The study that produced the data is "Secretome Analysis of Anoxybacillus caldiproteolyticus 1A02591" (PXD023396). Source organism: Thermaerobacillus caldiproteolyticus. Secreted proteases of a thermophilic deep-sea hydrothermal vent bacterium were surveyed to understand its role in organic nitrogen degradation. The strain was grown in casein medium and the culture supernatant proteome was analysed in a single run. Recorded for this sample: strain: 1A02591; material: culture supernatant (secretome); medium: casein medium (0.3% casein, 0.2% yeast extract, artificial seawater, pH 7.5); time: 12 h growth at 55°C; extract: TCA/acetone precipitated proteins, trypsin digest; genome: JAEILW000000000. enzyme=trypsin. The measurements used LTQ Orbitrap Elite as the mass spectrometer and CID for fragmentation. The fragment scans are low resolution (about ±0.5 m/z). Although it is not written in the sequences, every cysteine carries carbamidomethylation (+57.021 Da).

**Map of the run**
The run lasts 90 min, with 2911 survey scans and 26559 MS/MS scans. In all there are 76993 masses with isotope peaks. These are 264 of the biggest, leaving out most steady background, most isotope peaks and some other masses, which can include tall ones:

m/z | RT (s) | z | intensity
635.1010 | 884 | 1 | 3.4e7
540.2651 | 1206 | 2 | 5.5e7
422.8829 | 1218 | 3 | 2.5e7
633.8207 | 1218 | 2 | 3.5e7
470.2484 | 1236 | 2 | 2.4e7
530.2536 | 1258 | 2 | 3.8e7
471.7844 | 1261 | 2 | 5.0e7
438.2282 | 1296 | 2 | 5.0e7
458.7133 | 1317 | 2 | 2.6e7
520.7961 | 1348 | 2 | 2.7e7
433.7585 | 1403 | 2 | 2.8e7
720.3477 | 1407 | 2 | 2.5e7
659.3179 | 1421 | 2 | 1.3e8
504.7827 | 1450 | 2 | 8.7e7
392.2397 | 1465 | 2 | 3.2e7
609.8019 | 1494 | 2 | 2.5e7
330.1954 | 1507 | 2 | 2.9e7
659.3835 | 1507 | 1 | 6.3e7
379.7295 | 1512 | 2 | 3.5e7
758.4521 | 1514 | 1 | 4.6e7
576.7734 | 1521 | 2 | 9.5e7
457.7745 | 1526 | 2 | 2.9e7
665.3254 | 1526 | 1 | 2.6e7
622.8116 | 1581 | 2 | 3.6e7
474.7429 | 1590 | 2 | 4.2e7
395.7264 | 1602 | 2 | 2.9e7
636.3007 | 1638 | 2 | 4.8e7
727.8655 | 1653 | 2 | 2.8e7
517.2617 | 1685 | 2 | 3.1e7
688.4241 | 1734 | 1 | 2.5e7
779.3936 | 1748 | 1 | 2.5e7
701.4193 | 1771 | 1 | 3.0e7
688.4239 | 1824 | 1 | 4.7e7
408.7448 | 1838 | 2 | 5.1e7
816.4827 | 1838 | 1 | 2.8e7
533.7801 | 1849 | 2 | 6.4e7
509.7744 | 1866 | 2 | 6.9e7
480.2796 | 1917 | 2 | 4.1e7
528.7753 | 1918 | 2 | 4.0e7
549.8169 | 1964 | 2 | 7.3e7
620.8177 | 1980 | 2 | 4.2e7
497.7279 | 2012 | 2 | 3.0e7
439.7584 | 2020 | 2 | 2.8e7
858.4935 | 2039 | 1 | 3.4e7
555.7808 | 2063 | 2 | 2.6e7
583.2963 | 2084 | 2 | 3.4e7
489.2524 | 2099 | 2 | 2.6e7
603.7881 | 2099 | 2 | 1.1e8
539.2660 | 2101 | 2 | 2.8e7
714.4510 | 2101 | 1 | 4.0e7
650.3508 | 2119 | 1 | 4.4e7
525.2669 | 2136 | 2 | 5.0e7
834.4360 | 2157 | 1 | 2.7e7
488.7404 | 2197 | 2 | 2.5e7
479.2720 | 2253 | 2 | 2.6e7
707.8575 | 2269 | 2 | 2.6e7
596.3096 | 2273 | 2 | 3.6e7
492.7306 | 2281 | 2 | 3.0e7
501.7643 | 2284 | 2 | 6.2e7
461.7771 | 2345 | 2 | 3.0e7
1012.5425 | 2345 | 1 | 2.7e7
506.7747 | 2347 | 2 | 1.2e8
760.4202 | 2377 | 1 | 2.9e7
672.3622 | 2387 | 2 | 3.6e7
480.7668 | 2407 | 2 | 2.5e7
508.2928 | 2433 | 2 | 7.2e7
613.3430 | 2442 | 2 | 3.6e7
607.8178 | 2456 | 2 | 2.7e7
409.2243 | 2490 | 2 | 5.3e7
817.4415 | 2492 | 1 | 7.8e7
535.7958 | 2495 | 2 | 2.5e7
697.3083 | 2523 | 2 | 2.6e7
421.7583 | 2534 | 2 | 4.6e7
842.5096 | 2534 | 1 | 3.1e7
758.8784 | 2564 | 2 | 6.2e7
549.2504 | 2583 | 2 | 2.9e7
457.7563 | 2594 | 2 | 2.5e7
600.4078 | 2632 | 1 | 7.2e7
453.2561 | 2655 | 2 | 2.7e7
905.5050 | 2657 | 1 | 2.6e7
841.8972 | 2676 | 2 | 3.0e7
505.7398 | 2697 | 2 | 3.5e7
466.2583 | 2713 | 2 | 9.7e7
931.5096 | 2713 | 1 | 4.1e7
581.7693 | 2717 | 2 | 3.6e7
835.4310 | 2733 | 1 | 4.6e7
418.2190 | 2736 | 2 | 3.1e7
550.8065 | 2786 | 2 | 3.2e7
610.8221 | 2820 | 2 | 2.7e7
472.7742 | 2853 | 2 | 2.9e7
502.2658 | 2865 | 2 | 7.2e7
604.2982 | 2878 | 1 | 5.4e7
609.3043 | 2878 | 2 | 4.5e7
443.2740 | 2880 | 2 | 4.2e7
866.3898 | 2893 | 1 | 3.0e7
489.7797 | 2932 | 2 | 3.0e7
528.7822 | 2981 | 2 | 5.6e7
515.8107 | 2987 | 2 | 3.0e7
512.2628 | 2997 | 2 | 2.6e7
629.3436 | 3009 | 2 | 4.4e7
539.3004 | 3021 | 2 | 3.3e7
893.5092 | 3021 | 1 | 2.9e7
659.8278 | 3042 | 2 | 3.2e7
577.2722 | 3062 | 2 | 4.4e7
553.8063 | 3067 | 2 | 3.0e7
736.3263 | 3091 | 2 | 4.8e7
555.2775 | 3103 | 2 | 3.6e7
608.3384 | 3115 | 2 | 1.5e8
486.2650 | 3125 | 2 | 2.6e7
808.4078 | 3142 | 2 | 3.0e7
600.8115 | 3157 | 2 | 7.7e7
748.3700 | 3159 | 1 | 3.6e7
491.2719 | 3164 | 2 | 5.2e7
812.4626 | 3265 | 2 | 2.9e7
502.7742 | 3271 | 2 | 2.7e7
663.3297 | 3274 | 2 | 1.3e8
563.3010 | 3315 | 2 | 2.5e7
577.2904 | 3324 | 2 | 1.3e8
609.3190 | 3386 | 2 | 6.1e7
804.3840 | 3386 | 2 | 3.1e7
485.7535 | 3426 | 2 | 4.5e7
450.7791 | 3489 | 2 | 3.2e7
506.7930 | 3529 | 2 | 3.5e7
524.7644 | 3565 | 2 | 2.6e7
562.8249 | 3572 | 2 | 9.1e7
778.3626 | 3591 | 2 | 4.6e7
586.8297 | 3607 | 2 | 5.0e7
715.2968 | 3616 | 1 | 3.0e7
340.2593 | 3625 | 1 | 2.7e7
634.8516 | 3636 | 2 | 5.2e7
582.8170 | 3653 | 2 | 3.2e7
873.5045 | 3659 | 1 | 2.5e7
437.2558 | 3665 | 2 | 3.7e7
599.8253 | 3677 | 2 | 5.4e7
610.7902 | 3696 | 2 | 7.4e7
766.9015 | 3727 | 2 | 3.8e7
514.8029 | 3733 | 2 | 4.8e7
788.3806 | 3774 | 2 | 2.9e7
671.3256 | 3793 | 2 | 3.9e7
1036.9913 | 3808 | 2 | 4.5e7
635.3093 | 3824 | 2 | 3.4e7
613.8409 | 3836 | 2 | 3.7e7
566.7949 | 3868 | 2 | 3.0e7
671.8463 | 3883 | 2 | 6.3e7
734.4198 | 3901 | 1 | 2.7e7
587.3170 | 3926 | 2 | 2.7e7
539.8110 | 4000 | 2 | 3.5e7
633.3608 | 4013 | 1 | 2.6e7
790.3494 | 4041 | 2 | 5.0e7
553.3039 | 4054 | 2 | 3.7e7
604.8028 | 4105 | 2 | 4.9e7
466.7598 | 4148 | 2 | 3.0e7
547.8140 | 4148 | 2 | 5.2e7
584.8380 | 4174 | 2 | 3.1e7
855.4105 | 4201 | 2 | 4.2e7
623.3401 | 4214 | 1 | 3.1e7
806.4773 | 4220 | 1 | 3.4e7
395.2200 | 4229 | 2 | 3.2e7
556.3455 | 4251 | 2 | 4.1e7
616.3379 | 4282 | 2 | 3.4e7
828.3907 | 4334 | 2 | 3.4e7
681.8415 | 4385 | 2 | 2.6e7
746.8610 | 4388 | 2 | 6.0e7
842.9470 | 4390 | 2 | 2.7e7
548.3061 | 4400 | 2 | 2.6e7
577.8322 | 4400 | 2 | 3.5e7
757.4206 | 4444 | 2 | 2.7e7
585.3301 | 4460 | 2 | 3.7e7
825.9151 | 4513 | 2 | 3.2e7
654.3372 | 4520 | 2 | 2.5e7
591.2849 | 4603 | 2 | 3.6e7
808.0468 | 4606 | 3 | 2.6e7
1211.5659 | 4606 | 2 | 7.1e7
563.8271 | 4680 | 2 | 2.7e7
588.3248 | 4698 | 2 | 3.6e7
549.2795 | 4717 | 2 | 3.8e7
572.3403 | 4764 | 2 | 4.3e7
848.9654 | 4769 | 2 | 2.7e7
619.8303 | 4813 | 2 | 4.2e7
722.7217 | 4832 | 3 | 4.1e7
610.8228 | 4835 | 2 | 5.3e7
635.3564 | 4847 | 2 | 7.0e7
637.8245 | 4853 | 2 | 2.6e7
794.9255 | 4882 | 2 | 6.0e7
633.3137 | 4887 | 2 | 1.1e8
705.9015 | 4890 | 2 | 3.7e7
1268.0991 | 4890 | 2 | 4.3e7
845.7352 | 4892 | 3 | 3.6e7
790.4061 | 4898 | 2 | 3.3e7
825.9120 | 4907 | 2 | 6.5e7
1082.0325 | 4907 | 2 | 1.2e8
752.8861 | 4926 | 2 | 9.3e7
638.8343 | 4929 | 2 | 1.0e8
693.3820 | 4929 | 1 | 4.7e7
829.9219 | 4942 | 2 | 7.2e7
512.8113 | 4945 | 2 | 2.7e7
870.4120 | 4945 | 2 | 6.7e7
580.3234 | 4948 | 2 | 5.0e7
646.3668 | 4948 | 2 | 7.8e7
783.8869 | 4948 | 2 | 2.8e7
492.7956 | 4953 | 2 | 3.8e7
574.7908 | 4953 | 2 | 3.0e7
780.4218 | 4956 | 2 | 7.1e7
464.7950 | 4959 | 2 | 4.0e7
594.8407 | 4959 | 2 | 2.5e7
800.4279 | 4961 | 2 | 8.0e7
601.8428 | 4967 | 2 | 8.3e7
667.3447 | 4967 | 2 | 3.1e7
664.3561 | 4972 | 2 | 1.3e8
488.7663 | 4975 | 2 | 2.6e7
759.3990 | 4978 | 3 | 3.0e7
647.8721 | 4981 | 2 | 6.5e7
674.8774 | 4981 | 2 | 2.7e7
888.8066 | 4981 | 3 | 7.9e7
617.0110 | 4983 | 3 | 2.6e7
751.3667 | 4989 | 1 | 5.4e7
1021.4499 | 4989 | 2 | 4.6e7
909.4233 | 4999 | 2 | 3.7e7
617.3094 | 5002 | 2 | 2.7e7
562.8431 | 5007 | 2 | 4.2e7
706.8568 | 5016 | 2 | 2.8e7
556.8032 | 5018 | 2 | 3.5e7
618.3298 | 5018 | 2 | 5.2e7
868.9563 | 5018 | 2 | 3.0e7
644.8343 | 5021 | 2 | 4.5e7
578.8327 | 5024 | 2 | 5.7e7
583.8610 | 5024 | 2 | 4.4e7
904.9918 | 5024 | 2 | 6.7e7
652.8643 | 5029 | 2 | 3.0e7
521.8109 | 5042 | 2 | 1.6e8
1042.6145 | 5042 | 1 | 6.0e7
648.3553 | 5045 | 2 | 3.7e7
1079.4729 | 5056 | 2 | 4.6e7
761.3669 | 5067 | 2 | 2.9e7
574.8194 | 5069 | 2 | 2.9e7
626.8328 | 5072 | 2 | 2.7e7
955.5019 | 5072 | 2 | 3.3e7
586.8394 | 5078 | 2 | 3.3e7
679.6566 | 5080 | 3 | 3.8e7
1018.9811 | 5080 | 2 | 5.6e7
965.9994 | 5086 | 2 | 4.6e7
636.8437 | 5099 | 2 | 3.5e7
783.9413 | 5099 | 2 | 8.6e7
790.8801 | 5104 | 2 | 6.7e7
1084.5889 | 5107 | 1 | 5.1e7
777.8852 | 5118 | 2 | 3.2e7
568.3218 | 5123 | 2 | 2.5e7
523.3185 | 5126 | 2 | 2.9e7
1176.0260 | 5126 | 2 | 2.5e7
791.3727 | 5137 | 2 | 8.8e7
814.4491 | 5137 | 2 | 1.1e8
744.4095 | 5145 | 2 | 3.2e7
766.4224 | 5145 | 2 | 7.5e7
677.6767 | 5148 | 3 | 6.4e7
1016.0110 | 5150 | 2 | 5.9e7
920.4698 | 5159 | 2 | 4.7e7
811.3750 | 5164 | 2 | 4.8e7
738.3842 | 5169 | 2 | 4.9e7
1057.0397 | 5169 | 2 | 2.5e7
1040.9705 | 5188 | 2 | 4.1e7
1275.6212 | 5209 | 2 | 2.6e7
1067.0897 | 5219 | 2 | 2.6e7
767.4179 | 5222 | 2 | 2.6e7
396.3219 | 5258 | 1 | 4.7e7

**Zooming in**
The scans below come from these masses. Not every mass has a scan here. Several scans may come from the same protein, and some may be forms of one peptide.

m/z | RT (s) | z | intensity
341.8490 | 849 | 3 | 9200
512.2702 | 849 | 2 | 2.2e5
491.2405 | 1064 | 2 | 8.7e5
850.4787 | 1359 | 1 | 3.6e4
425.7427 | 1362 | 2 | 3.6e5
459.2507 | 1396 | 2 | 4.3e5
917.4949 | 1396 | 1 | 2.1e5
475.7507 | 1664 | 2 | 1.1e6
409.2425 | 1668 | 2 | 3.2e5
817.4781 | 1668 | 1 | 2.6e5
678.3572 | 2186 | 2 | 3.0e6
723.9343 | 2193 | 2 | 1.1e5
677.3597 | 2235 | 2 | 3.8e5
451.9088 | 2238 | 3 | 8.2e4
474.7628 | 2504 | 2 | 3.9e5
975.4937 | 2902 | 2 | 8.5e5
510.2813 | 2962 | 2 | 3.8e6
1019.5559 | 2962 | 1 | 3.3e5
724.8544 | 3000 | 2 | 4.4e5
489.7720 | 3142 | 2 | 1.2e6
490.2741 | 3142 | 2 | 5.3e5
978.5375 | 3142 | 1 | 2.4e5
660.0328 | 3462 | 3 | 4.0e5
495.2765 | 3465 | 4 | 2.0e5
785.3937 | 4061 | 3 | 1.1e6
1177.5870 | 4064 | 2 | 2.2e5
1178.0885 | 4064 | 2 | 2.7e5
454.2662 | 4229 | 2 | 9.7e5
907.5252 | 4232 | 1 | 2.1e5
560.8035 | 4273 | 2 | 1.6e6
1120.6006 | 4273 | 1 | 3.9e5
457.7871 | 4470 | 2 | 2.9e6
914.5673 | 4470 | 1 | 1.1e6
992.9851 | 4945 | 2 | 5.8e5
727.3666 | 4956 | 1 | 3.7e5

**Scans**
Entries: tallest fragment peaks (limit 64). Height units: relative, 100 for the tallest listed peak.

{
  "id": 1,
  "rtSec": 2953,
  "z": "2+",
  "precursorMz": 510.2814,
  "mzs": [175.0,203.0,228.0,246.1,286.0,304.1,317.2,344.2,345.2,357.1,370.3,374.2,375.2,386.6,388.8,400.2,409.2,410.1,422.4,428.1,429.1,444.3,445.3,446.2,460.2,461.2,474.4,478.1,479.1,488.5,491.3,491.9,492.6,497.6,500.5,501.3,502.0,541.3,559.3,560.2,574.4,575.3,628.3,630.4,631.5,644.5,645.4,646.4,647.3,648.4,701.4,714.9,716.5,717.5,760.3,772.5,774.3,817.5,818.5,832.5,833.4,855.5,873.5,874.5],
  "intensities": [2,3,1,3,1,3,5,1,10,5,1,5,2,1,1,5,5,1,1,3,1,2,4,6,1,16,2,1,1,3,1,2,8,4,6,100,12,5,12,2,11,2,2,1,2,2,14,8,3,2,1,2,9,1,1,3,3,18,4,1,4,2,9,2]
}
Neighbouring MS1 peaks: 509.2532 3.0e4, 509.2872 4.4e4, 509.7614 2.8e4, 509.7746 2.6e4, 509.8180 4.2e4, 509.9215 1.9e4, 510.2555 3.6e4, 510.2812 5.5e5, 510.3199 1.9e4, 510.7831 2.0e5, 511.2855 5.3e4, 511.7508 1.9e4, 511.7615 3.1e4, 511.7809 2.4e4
Annotated peaks:
246.1 → y2 +VK
374.2 → y3 +Q
461.2 → y4 +S
574.4 → y5 +L
645.4 → y6 +A
716.5 → y7 +A
817.5 → y8 +T
409.2 → y8^2+
203.0 → b2 +AM
304.1 → b3 +T
375.2 → b4 +A
446.2 → b5 +A
559.3 → b6 +L
646.4 → b7 +S
774.3 → b8 +Q
873.5 → b9 +V
357.1 → b4-H2O
541.3 → b6-H2O
501.3 → parent-H2O^2+
560.2 → b6 iso1
575.3 → y5 iso1
647.3 → b7 iso1
717.5 → y7 iso1
818.5 → y8 iso1
874.5 → b9 iso1
Candidates, best first: {"AMTAALSQVK": 0.99}

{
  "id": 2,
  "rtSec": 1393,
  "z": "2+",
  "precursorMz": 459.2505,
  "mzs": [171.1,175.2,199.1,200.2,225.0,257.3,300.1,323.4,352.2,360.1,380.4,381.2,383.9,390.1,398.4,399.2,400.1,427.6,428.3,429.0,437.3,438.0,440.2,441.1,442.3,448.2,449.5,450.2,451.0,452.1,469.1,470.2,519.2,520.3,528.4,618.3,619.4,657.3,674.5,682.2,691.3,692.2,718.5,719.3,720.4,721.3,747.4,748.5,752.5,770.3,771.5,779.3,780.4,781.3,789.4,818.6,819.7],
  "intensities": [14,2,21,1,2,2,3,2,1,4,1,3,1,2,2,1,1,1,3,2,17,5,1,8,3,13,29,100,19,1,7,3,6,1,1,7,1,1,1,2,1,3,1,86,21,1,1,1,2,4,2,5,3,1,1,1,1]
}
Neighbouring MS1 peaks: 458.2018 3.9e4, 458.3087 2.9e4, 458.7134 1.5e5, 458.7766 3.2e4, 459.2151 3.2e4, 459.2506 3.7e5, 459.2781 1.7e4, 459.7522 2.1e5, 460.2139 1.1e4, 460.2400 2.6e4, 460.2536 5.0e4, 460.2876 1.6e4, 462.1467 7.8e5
Annotated peaks:
519.2 → y4
618.3 → y5 +V
719.3 → y6 +T
360.1 → y6^2+
199.1 → b2 +VV
300.1 → b3 +T
381.2 → b4-H2O
171.1 → a2
450.2 → parent-H2O^2+
520.3 → y4 iso1
619.4 → y5 iso1
720.4 → y6 iso1
Candidates, best first: {"VVTVENEK": 0.99}

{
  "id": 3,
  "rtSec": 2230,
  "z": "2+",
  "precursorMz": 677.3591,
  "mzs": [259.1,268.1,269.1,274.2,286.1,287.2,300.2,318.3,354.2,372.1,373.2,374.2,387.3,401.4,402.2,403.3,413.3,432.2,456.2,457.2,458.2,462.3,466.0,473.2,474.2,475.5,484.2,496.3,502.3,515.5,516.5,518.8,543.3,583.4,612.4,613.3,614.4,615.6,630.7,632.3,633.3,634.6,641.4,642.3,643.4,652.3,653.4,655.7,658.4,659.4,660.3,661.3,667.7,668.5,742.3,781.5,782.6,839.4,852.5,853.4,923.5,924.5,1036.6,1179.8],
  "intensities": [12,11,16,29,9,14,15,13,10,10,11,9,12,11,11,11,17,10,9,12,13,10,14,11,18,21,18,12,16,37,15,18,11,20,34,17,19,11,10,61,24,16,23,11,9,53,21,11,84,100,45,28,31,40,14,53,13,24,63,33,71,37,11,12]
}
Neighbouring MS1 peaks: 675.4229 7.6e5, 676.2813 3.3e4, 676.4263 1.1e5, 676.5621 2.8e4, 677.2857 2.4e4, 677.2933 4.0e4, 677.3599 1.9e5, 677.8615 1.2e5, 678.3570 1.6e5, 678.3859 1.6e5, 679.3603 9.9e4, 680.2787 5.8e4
Annotated peaks:
274.2 → y2 +VR
387.3 → y3 +I
458.2 → y4 +A
515.5 → y5 +G
652.3 → y6 +H
781.5 → y7 +E
852.5 → y8 +A
923.5 → y9 +A
462.3 → y9^2+
1036.6 → y10 +I
518.8 → y10^2+
583.4 → y11^2+ +E
502.3 → b5
839.4 → b8 +AEH
300.2 → b3-H2O
413.3 → b4-H2O
484.2 → b5-H2O
403.3 → a4
474.2 → a5
668.5 → parent-H2O^2+
516.5 → y5 iso1
653.4 → y6 iso1
782.6 → y7 iso1
853.4 → y8 iso1
924.5 → y9 iso1
Candidates, best first: {"TSEIAAEHGAIVR": 0.99}

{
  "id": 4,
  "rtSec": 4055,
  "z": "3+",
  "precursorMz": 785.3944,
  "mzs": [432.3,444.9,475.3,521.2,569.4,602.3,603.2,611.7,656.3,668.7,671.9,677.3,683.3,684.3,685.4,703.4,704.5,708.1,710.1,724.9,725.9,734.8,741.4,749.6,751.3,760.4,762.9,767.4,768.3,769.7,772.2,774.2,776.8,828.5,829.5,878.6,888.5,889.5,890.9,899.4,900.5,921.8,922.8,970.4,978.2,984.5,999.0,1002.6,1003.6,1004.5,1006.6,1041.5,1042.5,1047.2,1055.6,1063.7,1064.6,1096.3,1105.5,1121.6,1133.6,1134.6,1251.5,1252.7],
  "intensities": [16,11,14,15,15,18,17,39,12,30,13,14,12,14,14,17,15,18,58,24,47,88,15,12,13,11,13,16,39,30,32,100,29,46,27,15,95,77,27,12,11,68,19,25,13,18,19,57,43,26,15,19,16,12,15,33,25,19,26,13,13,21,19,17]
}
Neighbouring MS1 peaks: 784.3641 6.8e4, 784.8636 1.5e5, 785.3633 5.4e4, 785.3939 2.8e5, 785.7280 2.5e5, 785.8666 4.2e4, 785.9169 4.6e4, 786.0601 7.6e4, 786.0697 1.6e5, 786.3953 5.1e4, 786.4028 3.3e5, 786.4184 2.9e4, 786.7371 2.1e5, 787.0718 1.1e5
Annotated peaks:
888.5 → y8
444.9 → y8^2+
1002.6 → y9 +N
1133.6 → y10 +M
710.1 → y13^2+ +GQT
1134.6 → y22^2+
749.6 → b8
878.6 → b9 +E
611.7 → b13^2+
984.5 → y9-H2O
1003.6 → y9 iso1
Candidates, best first: {"SIGAHAVIEGGQTMNPSTEDIVK": 0.90}

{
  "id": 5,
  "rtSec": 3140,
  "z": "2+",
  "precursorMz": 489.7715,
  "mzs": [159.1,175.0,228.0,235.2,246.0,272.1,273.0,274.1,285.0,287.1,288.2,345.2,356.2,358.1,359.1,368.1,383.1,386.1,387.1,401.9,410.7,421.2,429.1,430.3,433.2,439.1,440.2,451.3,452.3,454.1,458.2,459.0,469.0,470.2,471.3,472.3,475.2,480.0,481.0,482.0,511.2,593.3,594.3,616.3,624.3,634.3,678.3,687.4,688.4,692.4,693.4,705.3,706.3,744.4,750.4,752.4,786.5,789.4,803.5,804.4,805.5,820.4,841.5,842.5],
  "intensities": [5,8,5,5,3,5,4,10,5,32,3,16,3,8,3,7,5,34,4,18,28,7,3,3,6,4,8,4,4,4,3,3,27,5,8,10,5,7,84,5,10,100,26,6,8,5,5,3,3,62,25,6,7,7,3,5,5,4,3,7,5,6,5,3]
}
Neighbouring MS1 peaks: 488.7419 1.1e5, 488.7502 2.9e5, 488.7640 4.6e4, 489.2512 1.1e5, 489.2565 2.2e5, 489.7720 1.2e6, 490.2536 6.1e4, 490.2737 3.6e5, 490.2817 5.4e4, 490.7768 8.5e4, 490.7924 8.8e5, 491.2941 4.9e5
Annotated peaks:
175.0 → y1 +R
274.1 → y2 +V
345.2 → y3 +A
593.3 → y5 +TF
692.4 → y6 +V
820.4 → y7 +Q
410.7 → y7^2+
159.1 → b2 +TG
287.1 → b3 +Q
386.1 → b4 +V
634.3 → b6 +TF
705.3 → b7 +A
804.4 → b8 +V
475.2 → y4-NH3
803.5 → y7-NH3
401.9 → y7-H2O^2+
368.1 → b4-H2O
616.3 → b6-H2O
786.5 → b8-H2O
358.1 → a4
481.0 → parent-H2O^2+
387.1 → b4 iso1
594.3 → y5 iso1
693.4 → y6 iso1
Candidates, best first: {"TGQVTFAVR": 0.99}

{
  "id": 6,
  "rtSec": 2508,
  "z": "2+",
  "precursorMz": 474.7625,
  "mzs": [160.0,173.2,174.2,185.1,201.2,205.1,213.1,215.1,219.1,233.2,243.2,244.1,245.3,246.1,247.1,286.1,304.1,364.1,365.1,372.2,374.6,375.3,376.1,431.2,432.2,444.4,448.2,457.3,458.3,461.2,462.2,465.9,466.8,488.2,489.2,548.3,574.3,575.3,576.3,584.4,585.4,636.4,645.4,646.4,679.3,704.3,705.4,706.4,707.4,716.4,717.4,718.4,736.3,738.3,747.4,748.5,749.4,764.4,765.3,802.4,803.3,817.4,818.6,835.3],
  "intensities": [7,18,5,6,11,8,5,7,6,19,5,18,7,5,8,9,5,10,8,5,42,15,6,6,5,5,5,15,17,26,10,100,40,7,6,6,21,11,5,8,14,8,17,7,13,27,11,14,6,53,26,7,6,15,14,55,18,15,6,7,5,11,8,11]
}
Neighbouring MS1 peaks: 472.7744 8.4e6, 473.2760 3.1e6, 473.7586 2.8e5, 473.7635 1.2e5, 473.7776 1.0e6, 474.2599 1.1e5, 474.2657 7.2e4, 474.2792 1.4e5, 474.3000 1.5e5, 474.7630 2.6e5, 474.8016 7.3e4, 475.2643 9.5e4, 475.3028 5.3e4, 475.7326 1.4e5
Against scan 1, this peptide measures about 71.04 Da lighter. The peaks in common include that scan's y4, y5, y6, y7 and y8. Moved by the same mass: scan 1's b3 to 233.2 (b2 here), b4 to 304.1 (b3 here), b5 to 375.3 (b4 here), b6 to 488.2 (b5 here), b9 to 802.4 (b8 here).
Annotated peaks:
461.2 → y4
574.3 → y5 +L
645.4 → y6 +A
716.4 → y7 +A
817.4 → y8 +T
233.2 → b2 +MT
304.1 → b3 +A
375.3 → b4 +A
488.2 → b5 +L
802.4 → b8 +SQV
215.1 → b2-H2O
286.1 → b3-H2O
205.1 → a2
465.9 → parent-H2O^2+
462.2 → y4 iso1
646.4 → y6 iso1
717.4 → y7 iso1
Candidates, best first: {"MTAALSQVK": 0.99}

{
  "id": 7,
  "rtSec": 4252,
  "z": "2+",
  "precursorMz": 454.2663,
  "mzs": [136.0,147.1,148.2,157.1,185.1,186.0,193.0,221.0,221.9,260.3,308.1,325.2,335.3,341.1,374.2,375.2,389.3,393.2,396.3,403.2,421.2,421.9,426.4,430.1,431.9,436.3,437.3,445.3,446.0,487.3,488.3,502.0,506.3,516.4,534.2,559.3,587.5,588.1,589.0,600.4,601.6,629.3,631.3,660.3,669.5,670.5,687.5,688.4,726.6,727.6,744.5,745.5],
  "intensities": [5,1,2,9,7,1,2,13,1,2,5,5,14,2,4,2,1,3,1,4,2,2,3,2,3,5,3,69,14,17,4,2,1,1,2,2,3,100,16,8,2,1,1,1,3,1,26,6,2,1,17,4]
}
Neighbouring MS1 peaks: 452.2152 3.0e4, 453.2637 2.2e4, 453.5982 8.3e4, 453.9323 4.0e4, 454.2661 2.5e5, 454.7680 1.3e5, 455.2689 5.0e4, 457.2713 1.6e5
Annotated peaks:
374.2 → y3 +NIK
487.3 → y4 +L
600.4 → y5 +L
687.5 → y6 +S
744.5 → y7 +G
221.0 → b2 +YG
308.1 → b3 +S
421.2 → b4 +L
669.5 → y6-H2O
335.3 → y6-H2O^2+
403.2 → b4-H2O
393.2 → a4
445.3 → parent-H2O^2+
488.3 → y4 iso1
601.6 → y5 iso1
688.4 → y6 iso1
745.5 → y7 iso1
Candidates, best first: {"YGSLLNIK": 0.99}

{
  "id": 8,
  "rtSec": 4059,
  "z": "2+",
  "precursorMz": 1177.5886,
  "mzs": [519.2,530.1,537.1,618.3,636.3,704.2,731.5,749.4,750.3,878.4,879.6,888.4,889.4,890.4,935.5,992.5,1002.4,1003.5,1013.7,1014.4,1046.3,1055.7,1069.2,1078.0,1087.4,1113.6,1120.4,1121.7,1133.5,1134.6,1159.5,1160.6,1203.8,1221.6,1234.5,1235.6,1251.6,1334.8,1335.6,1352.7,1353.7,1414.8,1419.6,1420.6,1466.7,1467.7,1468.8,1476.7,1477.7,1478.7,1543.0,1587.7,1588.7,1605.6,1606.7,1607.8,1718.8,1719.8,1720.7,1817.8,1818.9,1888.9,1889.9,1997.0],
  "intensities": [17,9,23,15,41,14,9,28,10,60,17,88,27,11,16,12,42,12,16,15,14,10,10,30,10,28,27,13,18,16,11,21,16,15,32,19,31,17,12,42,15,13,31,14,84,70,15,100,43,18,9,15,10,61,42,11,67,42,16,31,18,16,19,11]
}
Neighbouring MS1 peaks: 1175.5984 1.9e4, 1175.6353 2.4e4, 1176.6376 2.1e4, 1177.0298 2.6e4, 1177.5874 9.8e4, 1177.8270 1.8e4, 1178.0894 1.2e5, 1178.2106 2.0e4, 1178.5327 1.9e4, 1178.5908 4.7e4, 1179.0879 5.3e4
Same neutral mass as scan 4, at another charge and at about the same time. Shared peaks include scan 4's b8, b9, y8, y9 and y10.
Annotated peaks:
704.2 → y6
888.4 → y8 +PS
1002.4 → y9 +N
1133.5 → y10 +M
1234.5 → y11 +T
1419.6 → y13 +GQ
1476.7 → y14 +G
1605.6 → y15 +E
1718.8 → y16 +I
1817.8 → y17 +V
1888.9 → y18 +A
1013.7 → y19^2+ +H
1078.0 → y21^2+ +GA
537.1 → b6
636.3 → b7 +V
749.4 → b8 +I
878.4 → b9 +E
935.5 → b10 +G
992.5 → b11 +G
1120.4 → b12 +Q
1221.6 → b13 +T
1352.7 → b14 +M
1466.7 → b15 +N
1587.7 → y15-H2O
519.2 → b6-H2O
618.3 → b7-H2O
731.5 → b8-H2O
750.3 → b8 iso1
879.6 → b9 iso1
889.4 → y8 iso1
1003.5 → y9 iso1
1134.6 → y10 iso1
1235.6 → y11 iso1
1353.7 → b14 iso1
1420.6 → y13 iso1
1467.7 → b15 iso1
1477.7 → y14 iso1
1606.7 → y15 iso1
1719.8 → y16 iso1
1818.9 → y17 iso1
1889.9 → y18 iso1
Candidates, best first: {"SIGAHAVIEGGQTMNPSTEDIVK": 0.99}

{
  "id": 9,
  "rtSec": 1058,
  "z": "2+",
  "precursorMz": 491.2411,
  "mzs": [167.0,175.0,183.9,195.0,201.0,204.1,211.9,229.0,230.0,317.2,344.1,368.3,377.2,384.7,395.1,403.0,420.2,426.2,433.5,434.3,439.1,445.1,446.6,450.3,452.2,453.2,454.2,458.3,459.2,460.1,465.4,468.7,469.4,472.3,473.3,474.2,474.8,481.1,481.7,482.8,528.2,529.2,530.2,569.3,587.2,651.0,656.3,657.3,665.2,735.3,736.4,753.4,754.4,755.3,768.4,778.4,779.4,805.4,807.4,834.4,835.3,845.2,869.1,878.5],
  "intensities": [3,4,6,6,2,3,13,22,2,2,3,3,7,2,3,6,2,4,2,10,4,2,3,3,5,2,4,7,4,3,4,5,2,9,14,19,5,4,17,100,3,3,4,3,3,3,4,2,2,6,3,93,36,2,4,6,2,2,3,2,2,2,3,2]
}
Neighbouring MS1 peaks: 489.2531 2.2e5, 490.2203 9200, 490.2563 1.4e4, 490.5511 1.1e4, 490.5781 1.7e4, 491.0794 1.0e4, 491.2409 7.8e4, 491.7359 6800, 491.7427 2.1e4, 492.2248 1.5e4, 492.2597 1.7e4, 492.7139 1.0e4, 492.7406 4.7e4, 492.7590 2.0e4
Annotated peaks:
204.1 → y2 +GK
317.2 → y3 +I
454.2 → y4 +H
569.3 → y5 +D
656.3 → y6 +S
753.4 → y7 +P
434.3 → y8^2+ +N
229.0 → b2 +NN
528.2 → b5 +PSD
665.2 → b6 +H
778.4 → b7 +I
835.3 → b8 +G
735.3 → y7-H2O
211.9 → b2-NH3
395.1 → b4-H2O
201.0 → a2
657.3 → y6 iso1
754.4 → y7 iso1
779.4 → b7 iso1
Candidates, best first: {"NNPSDHIGK": 0.99}

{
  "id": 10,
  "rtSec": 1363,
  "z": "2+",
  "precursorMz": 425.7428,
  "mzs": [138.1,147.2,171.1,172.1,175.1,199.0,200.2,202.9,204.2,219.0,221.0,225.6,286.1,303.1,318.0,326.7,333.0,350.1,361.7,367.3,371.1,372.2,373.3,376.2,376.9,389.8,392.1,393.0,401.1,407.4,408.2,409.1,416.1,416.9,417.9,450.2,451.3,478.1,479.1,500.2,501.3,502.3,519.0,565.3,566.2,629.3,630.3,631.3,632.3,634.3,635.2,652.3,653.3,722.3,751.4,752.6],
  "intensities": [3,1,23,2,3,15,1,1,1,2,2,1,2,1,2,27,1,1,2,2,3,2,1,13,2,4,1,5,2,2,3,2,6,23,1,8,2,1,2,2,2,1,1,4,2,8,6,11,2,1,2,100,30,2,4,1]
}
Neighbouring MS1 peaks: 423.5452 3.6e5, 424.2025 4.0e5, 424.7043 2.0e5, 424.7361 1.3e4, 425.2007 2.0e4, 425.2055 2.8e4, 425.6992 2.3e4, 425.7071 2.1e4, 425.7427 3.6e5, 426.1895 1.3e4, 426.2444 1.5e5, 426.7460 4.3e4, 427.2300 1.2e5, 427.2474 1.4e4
Annotated peaks:
175.1 → y1 +R
450.2 → y3 +FK
565.3 → y4 +D
652.3 → y5 +S
326.7 → y5^2+
751.4 → y6 +V
376.2 → y6^2+
199.0 → b2 +VV
171.1 → a2
416.9 → parent-H2O^2+
451.3 → y3 iso1
566.2 → y4 iso1
653.3 → y5 iso1
Candidates, best first: {"VVSDFKR": 0.99}

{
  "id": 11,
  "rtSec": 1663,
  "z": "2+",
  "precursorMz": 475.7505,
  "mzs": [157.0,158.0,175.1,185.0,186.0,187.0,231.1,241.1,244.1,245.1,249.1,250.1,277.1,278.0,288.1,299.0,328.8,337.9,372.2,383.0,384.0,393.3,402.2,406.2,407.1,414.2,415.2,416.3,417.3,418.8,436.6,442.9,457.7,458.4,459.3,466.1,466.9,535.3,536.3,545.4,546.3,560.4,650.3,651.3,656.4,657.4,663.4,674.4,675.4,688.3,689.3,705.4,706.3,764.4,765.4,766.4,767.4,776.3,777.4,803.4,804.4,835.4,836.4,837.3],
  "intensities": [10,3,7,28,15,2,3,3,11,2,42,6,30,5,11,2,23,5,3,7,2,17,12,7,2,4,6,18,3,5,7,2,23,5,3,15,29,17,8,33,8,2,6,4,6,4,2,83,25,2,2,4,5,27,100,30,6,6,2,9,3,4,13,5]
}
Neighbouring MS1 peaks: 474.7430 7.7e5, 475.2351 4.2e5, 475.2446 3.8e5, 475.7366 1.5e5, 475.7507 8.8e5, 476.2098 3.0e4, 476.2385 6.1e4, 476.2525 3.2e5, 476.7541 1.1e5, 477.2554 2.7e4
Annotated peaks:
175.1 → y1 +R
288.1 → y2 +L
416.3 → y3 +K
545.4 → y4 +E
674.4 → y5 +E
803.4 → y6 +E
402.2 → y6^2+
277.1 → b2 +FE
406.2 → b3 +E
535.3 → b4 +E
663.4 → b5 +K
776.3 → b6 +L
157.0 → y1-H2O
656.4 → y5-H2O
328.8 → y5-H2O^2+
393.3 → y6-H2O^2+
249.1 → a2
466.9 → parent-H2O^2+
407.1 → b3 iso1
417.3 → y3 iso1
536.3 → b4 iso1
546.3 → y4 iso1
675.4 → y5 iso1
777.4 → b6 iso1
804.4 → y6 iso1
Candidates, best first: {"FEEEKLR": 0.99}

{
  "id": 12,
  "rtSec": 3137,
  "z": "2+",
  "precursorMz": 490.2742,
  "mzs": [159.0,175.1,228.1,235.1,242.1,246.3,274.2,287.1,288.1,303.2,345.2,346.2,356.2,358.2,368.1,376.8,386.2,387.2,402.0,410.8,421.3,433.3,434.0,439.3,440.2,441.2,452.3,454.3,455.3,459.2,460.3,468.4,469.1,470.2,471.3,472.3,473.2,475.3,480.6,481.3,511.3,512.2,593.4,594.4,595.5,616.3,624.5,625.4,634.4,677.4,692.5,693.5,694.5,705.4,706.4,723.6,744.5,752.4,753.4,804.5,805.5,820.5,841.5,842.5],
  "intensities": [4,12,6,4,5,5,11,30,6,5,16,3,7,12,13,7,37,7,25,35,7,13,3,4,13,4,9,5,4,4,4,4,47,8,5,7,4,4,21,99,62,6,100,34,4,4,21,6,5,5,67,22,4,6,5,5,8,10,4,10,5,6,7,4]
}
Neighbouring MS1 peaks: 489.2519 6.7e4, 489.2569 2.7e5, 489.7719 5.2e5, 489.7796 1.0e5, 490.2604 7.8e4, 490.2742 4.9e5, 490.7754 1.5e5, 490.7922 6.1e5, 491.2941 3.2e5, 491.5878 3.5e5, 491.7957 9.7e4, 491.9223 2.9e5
Annotated peaks:
175.1 → y1 +R
274.2 → y2 +V
345.2 → y3 +A
593.4 → y5 +TF
692.5 → y6 +V
820.5 → y7 +Q
410.8 → y7^2+
159.0 → b2 +TG
287.1 → b3 +Q
386.2 → b4 +V
634.4 → b6 +TF
705.4 → b7 +A
804.5 → b8 +V
475.3 → y4-NH3
616.3 → b6-H2O
358.2 → a4
459.2 → a5
480.6 → parent-H2O^2+
387.2 → b4 iso1
594.4 → y5 iso1
693.5 → y6 iso1
805.5 → b8 iso1
Candidates, best first: {"TGQVTFAVR at M+1": 0.99}

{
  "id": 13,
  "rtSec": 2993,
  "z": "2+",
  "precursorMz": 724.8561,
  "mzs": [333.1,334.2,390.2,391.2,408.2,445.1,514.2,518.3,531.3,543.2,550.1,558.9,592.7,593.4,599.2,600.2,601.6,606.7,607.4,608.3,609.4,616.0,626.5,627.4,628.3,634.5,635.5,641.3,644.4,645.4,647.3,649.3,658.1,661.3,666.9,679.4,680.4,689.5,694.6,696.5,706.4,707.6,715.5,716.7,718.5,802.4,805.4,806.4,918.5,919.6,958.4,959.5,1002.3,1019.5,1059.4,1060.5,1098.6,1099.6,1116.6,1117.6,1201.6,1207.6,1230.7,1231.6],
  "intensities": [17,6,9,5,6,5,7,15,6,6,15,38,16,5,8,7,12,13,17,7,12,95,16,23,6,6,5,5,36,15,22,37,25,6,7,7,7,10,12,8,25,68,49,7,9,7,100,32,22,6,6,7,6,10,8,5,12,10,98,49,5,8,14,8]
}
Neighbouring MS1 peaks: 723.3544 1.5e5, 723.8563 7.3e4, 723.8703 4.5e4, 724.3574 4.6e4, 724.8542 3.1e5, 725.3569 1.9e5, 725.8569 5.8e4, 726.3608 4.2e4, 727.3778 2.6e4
Annotated peaks:
390.2 → y3 +NEK
518.3 → y4 +Q
647.3 → y5 +E
718.5 → y6 +A
805.4 → y7 +S
918.5 → y8 +L
1019.5 → y9 +T
1116.6 → y10 +P
558.9 → y10^2+
1230.7 → y11 +N
616.0 → y11^2+
689.5 → y12^2+ +F
333.1 → b3 +AFN
531.3 → b5 +PT
644.4 → b6 +L
802.4 → b8 +SA
1059.4 → b10 +EQ
1098.6 → y10-H2O
514.2 → b5-NH3
627.4 → b6-NH3
715.5 → parent-H2O^2+
628.3 → b6-NH3 iso1
645.4 → b6 iso1
806.4 → y7 iso1
919.6 → y8 iso1
1060.5 → b10 iso1
1117.6 → y10 iso1
1231.6 → y11 iso1
Candidates, best first: {"AFNPTLSAEQNEK": 0.99}

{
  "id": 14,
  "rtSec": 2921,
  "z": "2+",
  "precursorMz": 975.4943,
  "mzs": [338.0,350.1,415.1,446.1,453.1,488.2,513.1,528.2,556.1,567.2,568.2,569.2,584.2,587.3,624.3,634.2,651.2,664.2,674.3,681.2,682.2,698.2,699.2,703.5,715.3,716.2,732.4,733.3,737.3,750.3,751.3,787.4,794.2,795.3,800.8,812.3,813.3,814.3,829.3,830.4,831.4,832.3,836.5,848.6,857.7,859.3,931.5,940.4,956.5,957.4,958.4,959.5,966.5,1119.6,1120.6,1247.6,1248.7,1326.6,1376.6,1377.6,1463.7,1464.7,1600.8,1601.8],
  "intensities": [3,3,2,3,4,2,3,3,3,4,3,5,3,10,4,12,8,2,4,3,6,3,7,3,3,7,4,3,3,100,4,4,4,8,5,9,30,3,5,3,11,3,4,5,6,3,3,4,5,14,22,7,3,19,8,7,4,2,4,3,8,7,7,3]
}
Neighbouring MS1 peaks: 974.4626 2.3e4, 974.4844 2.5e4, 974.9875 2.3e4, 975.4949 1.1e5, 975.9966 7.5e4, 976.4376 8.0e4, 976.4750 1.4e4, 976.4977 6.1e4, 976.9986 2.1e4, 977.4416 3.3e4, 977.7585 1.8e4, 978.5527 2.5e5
Annotated peaks:
624.3 → y5
737.3 → y6 +L
836.5 → y7 +V
1119.6 → y10 +PGE
1247.6 → y11 +Q
1376.6 → y12 +E
1463.7 → y13 +S
732.4 → y13^2+
1600.8 → y14 +H
350.1 → b3 +VHI
703.5 → b6 +HSE
831.4 → b7 +Q
1326.6 → b12
813.3 → b7-H2O
957.4 → a9
966.5 → parent-H2O^2+
832.3 → b7 iso1
1120.6 → y10 iso1
1248.7 → y11 iso1
1377.6 → y12 iso1
1464.7 → y13 iso1
1601.8 → y14 iso1
Candidates, best first: {"VHIHSEQPGEVLTYGQR": 0.99}

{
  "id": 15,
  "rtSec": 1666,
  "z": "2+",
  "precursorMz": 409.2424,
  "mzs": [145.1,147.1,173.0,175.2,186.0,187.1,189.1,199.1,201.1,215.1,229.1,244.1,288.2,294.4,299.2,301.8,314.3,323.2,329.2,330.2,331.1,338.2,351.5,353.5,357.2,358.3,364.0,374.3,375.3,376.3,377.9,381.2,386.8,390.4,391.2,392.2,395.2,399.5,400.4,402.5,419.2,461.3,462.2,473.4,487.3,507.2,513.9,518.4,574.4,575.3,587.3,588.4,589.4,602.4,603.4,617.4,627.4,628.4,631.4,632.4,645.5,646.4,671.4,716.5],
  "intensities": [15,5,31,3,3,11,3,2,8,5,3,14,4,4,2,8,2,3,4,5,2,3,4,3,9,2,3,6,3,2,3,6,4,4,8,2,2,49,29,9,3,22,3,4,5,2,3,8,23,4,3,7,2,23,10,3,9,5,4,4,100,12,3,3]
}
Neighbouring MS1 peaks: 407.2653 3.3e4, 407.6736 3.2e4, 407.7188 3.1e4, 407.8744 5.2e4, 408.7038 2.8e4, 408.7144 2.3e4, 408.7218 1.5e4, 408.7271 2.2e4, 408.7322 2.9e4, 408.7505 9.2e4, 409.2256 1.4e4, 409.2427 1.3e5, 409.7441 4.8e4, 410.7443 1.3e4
Against scan 6, the neutral mass is about 131.04 Da lighter. Shared peaks include that scan's y4, y5, y6 and y7. Moved by the same mass: that scan's b3 to 173.0 (b2 here), b4 to 244.1 (b3 here), b5 to 357.2 (b4 here), b8 to 671.4 (b7 here).
Annotated peaks:
147.1 → y1 +K
374.3 → y3 +QV
461.3 → y4 +S
574.4 → y5 +L
645.5 → y6 +A
716.5 → y7 +A
173.0 → b2 +TA
244.1 → b3 +A
357.2 → b4 +L
671.4 → b7 +SQV
627.4 → y6-H2O
145.1 → a2
358.3 → b4 iso1
462.2 → y4 iso1
575.3 → y5 iso1
646.4 → y6 iso1
Candidates, best first: {"TAALSQVK": 0.99}

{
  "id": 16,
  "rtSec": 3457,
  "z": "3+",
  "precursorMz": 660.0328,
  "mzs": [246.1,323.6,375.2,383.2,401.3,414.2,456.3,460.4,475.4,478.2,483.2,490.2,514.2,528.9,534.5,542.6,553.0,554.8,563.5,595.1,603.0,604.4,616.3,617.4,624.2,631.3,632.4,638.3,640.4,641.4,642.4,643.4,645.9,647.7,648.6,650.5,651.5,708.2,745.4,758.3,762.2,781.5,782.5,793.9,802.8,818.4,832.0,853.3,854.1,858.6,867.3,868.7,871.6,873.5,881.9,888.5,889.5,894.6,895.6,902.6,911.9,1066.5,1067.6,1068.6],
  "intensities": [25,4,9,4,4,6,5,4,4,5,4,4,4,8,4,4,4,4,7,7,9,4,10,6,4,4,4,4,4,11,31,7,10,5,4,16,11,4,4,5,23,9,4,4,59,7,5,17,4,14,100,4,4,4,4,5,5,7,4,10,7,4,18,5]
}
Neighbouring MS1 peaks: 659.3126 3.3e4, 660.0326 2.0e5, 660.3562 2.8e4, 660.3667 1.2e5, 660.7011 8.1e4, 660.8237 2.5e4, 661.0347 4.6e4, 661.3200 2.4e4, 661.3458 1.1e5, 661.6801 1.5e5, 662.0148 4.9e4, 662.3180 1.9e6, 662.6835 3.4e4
Annotated peaks:
246.1 → y2 +AR
375.2 → y3 +E
490.2 → y4 +D
888.5 → y7 +LER
762.2 → y13^2+
889.5 → y15^2+ +VR
456.3 → b4
781.5 → b7 +PNN
894.6 → b8 +I
802.8 → b14^2+
867.3 → b15^2+ +E
902.6 → b16^2+ +A
1066.5 → y9-H2O
1067.6 → y9-NH3
782.5 → b7 iso1
895.6 → b8 iso1
1068.6 → y9-NH3 iso1
Candidates, best first: {"VTVRPNNIPVLERDEAR": 0.99}

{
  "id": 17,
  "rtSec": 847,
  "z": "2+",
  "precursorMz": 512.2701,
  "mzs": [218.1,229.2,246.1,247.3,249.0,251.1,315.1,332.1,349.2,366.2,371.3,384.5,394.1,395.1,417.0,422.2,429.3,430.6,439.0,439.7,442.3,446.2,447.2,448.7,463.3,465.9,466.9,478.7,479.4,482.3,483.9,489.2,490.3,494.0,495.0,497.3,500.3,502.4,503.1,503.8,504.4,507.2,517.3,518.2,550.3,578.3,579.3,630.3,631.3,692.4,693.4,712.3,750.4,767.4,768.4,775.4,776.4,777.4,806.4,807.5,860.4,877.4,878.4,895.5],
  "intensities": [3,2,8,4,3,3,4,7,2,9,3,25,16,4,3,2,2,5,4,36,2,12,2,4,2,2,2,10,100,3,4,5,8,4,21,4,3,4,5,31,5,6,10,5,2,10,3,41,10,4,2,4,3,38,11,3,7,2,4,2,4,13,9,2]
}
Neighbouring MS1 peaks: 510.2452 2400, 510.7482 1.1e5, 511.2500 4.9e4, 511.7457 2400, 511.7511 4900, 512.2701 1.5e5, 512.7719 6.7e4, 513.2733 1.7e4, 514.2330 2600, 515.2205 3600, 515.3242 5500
Annotated peaks:
218.1 → y2 +AK
332.1 → y3 +N
446.2 → y4 +N
517.3 → y5 +A
630.3 → y6 +L
767.4 → y7 +H
384.5 → y7^2+
895.5 → y8 +Q
394.1 → b4
507.2 → b5 +L
578.3 → b6 +A
692.4 → b7 +N
806.4 → b8 +N
877.4 → b9 +A
439.7 → b9^2+
500.3 → y5-NH3
750.4 → y7-NH3
489.2 → b5-H2O
490.3 → b5-NH3
860.4 → b9-NH3
229.2 → a3
366.2 → a4
550.3 → a6
395.1 → b4 iso1
447.2 → y4 iso1
579.3 → b6 iso1
631.3 → y6 iso1
693.4 → b7 iso1
768.4 → y7 iso1
807.5 → b8 iso1
Candidates, best first: {"GAQHLANNAK": 0.99}

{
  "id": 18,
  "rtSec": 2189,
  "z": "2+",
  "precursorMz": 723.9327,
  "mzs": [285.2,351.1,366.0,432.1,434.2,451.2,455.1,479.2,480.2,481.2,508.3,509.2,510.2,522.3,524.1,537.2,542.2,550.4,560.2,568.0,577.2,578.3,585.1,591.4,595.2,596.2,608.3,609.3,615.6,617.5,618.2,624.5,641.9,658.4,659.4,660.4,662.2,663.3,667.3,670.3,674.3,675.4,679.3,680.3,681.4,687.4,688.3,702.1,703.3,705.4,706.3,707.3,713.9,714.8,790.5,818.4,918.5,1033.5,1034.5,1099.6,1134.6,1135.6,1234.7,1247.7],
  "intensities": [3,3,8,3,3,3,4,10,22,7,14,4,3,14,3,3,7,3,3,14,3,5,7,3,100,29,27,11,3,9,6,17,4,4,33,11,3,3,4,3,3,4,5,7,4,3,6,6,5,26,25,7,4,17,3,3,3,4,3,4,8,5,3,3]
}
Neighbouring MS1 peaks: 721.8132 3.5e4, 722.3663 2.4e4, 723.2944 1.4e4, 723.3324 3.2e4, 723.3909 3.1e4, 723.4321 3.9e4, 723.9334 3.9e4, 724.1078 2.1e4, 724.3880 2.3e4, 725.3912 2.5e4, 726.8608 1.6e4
Annotated peaks:
434.2 → y4
675.4 → y6 +KL
790.5 → y7 +D
918.5 → y8 +K
1134.6 → y10 +SE
568.0 → y10^2+
617.5 → y11^2+ +V
1099.6 → b10
608.3 → y11-H2O^2+
1135.6 → y10 iso1
Candidates, best first: {"IVVSEKDKLSVTK at M+1": 0.99}

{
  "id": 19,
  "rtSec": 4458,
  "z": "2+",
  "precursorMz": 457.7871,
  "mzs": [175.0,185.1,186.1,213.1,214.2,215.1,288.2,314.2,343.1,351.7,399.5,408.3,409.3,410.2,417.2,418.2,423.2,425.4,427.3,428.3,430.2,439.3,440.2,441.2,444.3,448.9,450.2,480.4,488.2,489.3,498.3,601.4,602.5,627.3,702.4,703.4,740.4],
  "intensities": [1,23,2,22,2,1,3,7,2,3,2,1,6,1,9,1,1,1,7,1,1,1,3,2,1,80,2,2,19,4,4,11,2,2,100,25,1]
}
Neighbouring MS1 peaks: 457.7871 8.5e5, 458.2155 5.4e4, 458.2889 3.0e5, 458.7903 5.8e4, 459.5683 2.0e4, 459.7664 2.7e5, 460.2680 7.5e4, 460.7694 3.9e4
Annotated peaks:
288.2 → y2 +IR
417.2 → y3 +E
488.2 → y4 +A
601.4 → y5 +L
702.4 → y6 +T
351.7 → y6^2+
213.1 → b2 +VI
314.2 → b3 +T
427.3 → b4 +L
498.3 → b5 +A
409.3 → b4-H2O
185.1 → a2
448.9 → parent-H2O^2+
410.2 → b4-H2O iso1
418.2 → y3 iso1
428.3 → b4 iso1
489.3 → y4 iso1
602.5 → y5 iso1
703.4 → y6 iso1
Candidates, best first: {"VITLAEIR": 0.99}

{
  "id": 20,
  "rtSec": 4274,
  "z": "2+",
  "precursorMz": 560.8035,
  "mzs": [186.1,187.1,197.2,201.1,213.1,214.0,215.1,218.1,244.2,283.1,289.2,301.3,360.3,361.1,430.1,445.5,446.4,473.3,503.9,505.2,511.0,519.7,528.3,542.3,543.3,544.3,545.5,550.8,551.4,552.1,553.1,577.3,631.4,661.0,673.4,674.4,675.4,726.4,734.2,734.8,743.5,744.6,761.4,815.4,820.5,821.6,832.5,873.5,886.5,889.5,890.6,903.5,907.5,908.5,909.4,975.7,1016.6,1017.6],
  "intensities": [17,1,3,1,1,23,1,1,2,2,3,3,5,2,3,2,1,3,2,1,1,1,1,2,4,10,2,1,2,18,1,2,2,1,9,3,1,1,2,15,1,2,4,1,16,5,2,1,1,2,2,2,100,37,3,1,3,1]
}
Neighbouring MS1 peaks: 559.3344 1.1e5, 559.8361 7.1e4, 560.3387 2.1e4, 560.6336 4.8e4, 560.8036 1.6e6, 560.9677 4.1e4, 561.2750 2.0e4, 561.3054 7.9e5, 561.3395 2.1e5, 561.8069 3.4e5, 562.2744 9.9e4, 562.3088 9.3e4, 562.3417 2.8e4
Annotated peaks:
289.2 → y3 +AAK
360.3 → y4 +A
473.3 → y5 +I
544.3 → y6 +A
673.4 → y7 +E
820.5 → y8 +F
907.5 → y9 +S
503.9 → y10^2+ +V
214.0 → b2 +NV
301.3 → b3 +S
761.4 → b7
832.5 → b8 +A
903.5 → b9 +A
889.5 → y9-H2O
197.2 → b2-NH3
283.1 → b3-H2O
430.1 → b4-H2O
186.1 → a2
552.1 → parent-H2O^2+
361.1 → y4 iso1
545.5 → y6 iso1
674.4 → y7 iso1
821.6 → y8 iso1
908.5 → y9 iso1
Candidates, best first: {"NVSFEAIAAAK": 0.99}

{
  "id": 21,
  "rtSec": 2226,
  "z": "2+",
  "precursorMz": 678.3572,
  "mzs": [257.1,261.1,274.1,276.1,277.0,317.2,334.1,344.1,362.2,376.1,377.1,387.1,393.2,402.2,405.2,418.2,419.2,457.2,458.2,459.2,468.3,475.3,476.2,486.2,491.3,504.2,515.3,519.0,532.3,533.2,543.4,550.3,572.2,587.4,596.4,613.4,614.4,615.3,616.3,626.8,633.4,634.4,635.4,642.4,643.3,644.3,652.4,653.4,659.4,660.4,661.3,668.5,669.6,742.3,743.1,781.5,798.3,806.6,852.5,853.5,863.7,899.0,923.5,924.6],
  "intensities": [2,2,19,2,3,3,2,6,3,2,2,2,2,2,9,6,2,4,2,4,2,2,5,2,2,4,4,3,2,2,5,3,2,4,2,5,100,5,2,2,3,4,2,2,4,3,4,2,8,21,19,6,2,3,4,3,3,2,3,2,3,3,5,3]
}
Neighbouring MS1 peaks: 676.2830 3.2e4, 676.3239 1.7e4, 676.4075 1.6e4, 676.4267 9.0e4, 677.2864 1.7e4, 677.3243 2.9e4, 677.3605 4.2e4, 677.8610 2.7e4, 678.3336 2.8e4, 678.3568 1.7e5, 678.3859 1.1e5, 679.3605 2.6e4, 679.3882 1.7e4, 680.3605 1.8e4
Annotated peaks:
274.1 → y2 +VR
515.3 → y5 +GAI
652.4 → y6 +H
781.5 → y7 +E
852.5 → y8 +A
923.5 → y9 +A
634.4 → y6-H2O
653.4 → y6 iso1
853.5 → y8 iso1
924.6 → y9 iso1
Candidates, best first: {"TSEIAAEHGAIVR at M+2": 0.90}

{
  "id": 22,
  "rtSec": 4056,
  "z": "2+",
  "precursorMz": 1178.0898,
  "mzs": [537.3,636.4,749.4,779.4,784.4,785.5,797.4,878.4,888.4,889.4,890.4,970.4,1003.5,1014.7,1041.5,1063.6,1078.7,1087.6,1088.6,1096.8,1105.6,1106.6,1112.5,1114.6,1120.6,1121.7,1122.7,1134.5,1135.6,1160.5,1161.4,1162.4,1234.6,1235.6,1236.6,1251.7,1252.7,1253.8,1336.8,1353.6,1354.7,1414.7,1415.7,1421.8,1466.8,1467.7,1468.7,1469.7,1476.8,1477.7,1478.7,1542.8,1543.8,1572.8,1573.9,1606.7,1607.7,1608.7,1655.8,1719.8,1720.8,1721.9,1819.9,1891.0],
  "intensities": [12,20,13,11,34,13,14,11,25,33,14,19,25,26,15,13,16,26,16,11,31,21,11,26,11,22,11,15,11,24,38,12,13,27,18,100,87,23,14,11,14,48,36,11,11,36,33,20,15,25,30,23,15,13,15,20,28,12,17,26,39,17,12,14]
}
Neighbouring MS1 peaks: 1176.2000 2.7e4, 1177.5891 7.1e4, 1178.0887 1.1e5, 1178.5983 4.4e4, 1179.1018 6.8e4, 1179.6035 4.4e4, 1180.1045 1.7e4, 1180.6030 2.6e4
Compared with scan 8, the neutral mass is about 1.00 Da heavier. Shared peaks include that scan's b6, b7, b8, b9, b12 and y8.
Annotated peaks:
888.4 → y8
1003.5 → y9 +N[Deamidated]
1134.5 → y10 +M
1235.6 → y11 +T
1477.7 → y14 +GGQ
1606.7 → y15 +E
1719.8 → y16 +I
537.3 → b6
636.4 → b7 +V
749.4 → b8 +I
878.4 → b9 +E
1120.6 → b12 +GGQ
1467.7 → b15 +TMN[Deamidated]
1135.6 → y10 iso1
1236.6 → y11 iso1
1468.7 → b15 iso1
Candidates, best first: {"SIGAHAVIEGGQTMN[Deamidated]PSTEDIVK": 0.60, "SIGAHAVIEGGQ[Deamidated]TMNPSTEDIVK": 0.05}

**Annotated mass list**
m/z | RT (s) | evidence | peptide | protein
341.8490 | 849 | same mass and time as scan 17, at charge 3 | GAQHLANNAK | DhaL domain-containing protein (A0A7V9Z4Q5)
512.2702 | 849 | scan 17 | GAQHLANNAK | DhaL domain-containing protein (A0A7V9Z4Q5)
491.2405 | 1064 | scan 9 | NNPSDHIGK | DhaL domain-containing protein (A0A7V9Z4Q5)
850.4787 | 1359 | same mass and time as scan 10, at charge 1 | VVSDFKR | Glycosyltransferase involved in cell wall biosynthesis (A0A7V9Z5U4)
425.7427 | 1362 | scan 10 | VVSDFKR | Glycosyltransferase involved in cell wall biosynthesis (A0A7V9Z5U4)
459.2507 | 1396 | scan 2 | VVTVENEK | Electron transfer flavoprotein alpha subunit (A0A7V9Z4B6)
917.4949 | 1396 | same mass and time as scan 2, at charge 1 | VVTVENEK | Electron transfer flavoprotein alpha subunit (A0A7V9Z4B6)
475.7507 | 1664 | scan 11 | FEEEKLR | DhaL domain-containing protein (A0A7V9Z4Q5)
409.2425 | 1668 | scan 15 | TAALSQVK | DhaL domain-containing protein (A0A7V9Z4Q5)
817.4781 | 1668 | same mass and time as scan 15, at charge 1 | TAALSQVK | DhaL domain-containing protein (A0A7V9Z4Q5)
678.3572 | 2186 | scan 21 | TSEIAAEHGAIVR at M+2 | Glycosyltransferase involved in cell wall biosynthesis (A0A7V9Z5U4)
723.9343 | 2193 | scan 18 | IVVSEKDKLSVTK at M+1 | DhaL domain-containing protein (A0A7V9Z4Q5)
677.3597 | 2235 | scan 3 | TSEIAAEHGAIVR | Glycosyltransferase involved in cell wall biosynthesis (A0A7V9Z5U4)
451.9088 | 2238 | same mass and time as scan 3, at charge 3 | TSEIAAEHGAIVR | Glycosyltransferase involved in cell wall biosynthesis (A0A7V9Z5U4)
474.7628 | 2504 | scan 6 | MTAALSQVK | DhaL domain-containing protein (A0A7V9Z4Q5)
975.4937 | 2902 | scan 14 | VHIHSEQPGEVLTYGQR | DhaL domain-containing protein (A0A7V9Z4Q5)
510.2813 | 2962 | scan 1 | AMTAALSQVK | DhaL domain-containing protein (A0A7V9Z4Q5)
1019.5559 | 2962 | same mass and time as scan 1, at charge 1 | AMTAALSQVK | DhaL domain-containing protein (A0A7V9Z4Q5)
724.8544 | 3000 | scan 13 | AFNPTLSAEQNEK | DhaL domain-containing protein (A0A7V9Z4Q5)
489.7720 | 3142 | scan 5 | TGQVTFAVR | DhaL domain-containing protein (A0A7V9Z4Q5)
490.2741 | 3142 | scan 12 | TGQVTFAVR at M+1 | DhaL domain-containing protein (A0A7V9Z4Q5)
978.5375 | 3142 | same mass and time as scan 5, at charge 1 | TGQVTFAVR | DhaL domain-containing protein (A0A7V9Z4Q5)
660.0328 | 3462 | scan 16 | VTVRPNNIPVLERDEAR | Electron transfer flavoprotein alpha subunit (A0A7V9Z4B6)
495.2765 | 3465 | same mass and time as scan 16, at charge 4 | VTVRPNNIPVLERDEAR | Electron transfer flavoprotein alpha subunit (A0A7V9Z4B6)
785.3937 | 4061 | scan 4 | SIGAHAVIEGGQTMNPSTEDIVK | DhaL domain-containing protein (A0A7V9Z4Q5)
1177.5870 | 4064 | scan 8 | SIGAHAVIEGGQTMNPSTEDIVK | DhaL domain-containing protein (A0A7V9Z4Q5)
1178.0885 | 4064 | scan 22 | SIGAHAVIEGGQTMN[Deamidated]PSTEDIVK (uncertain) | DhaL domain-containing protein (A0A7V9Z4Q5), if the peptide is right
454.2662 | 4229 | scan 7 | YGSLLNIK | DhaL domain-containing protein (A0A7V9Z4Q5)
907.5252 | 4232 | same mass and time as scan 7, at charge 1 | YGSLLNIK | DhaL domain-containing protein (A0A7V9Z4Q5)
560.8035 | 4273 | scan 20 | NVSFEAIAAAK | Electron transfer flavoprotein alpha subunit (A0A7V9Z4B6)
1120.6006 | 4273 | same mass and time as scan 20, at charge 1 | NVSFEAIAAAK | Electron transfer flavoprotein alpha subunit (A0A7V9Z4B6)
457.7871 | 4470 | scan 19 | VITLAEIR | Electron transfer flavoprotein alpha subunit (A0A7V9Z4B6)
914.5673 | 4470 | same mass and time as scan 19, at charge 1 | VITLAEIR | Electron transfer flavoprotein alpha subunit (A0A7V9Z4B6)
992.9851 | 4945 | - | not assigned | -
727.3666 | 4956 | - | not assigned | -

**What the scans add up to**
- Scans 1, 4, 5, 6, 7, 8, 9, 11, 12, 13, 14, 15, 17 and 18: 12 peptides of DhaL domain-containing protein (HNR31_000802, A0A7V9Z4Q5, Thermaerobacillus caldiproteolyticus). These scans cover residues 18-27, 59-67, 251-257, 288-312, 360-382, 433-464 and 486-498 of its 558 residues. Scan 22 may belong here too.
- Scans 2, 16, 19 and 20: 4 peptides of Electron transfer flavoprotein alpha subunit (HNR31_000485, A0A7V9Z4B6, Thermaerobacillus caldiproteolyticus). These scans cover residues 5-12, 18-28, 60-67 and 153-169 of its 325 residues.
- Scans 3, 10 and 21: 2 peptides of Glycosyltransferase involved in cell wall biosynthesis (HNR31_001367, A0A7V9Z5U4, Thermaerobacillus caldiproteolyticus). These scans cover residues 19-25 and 43-55 of its 316 residues.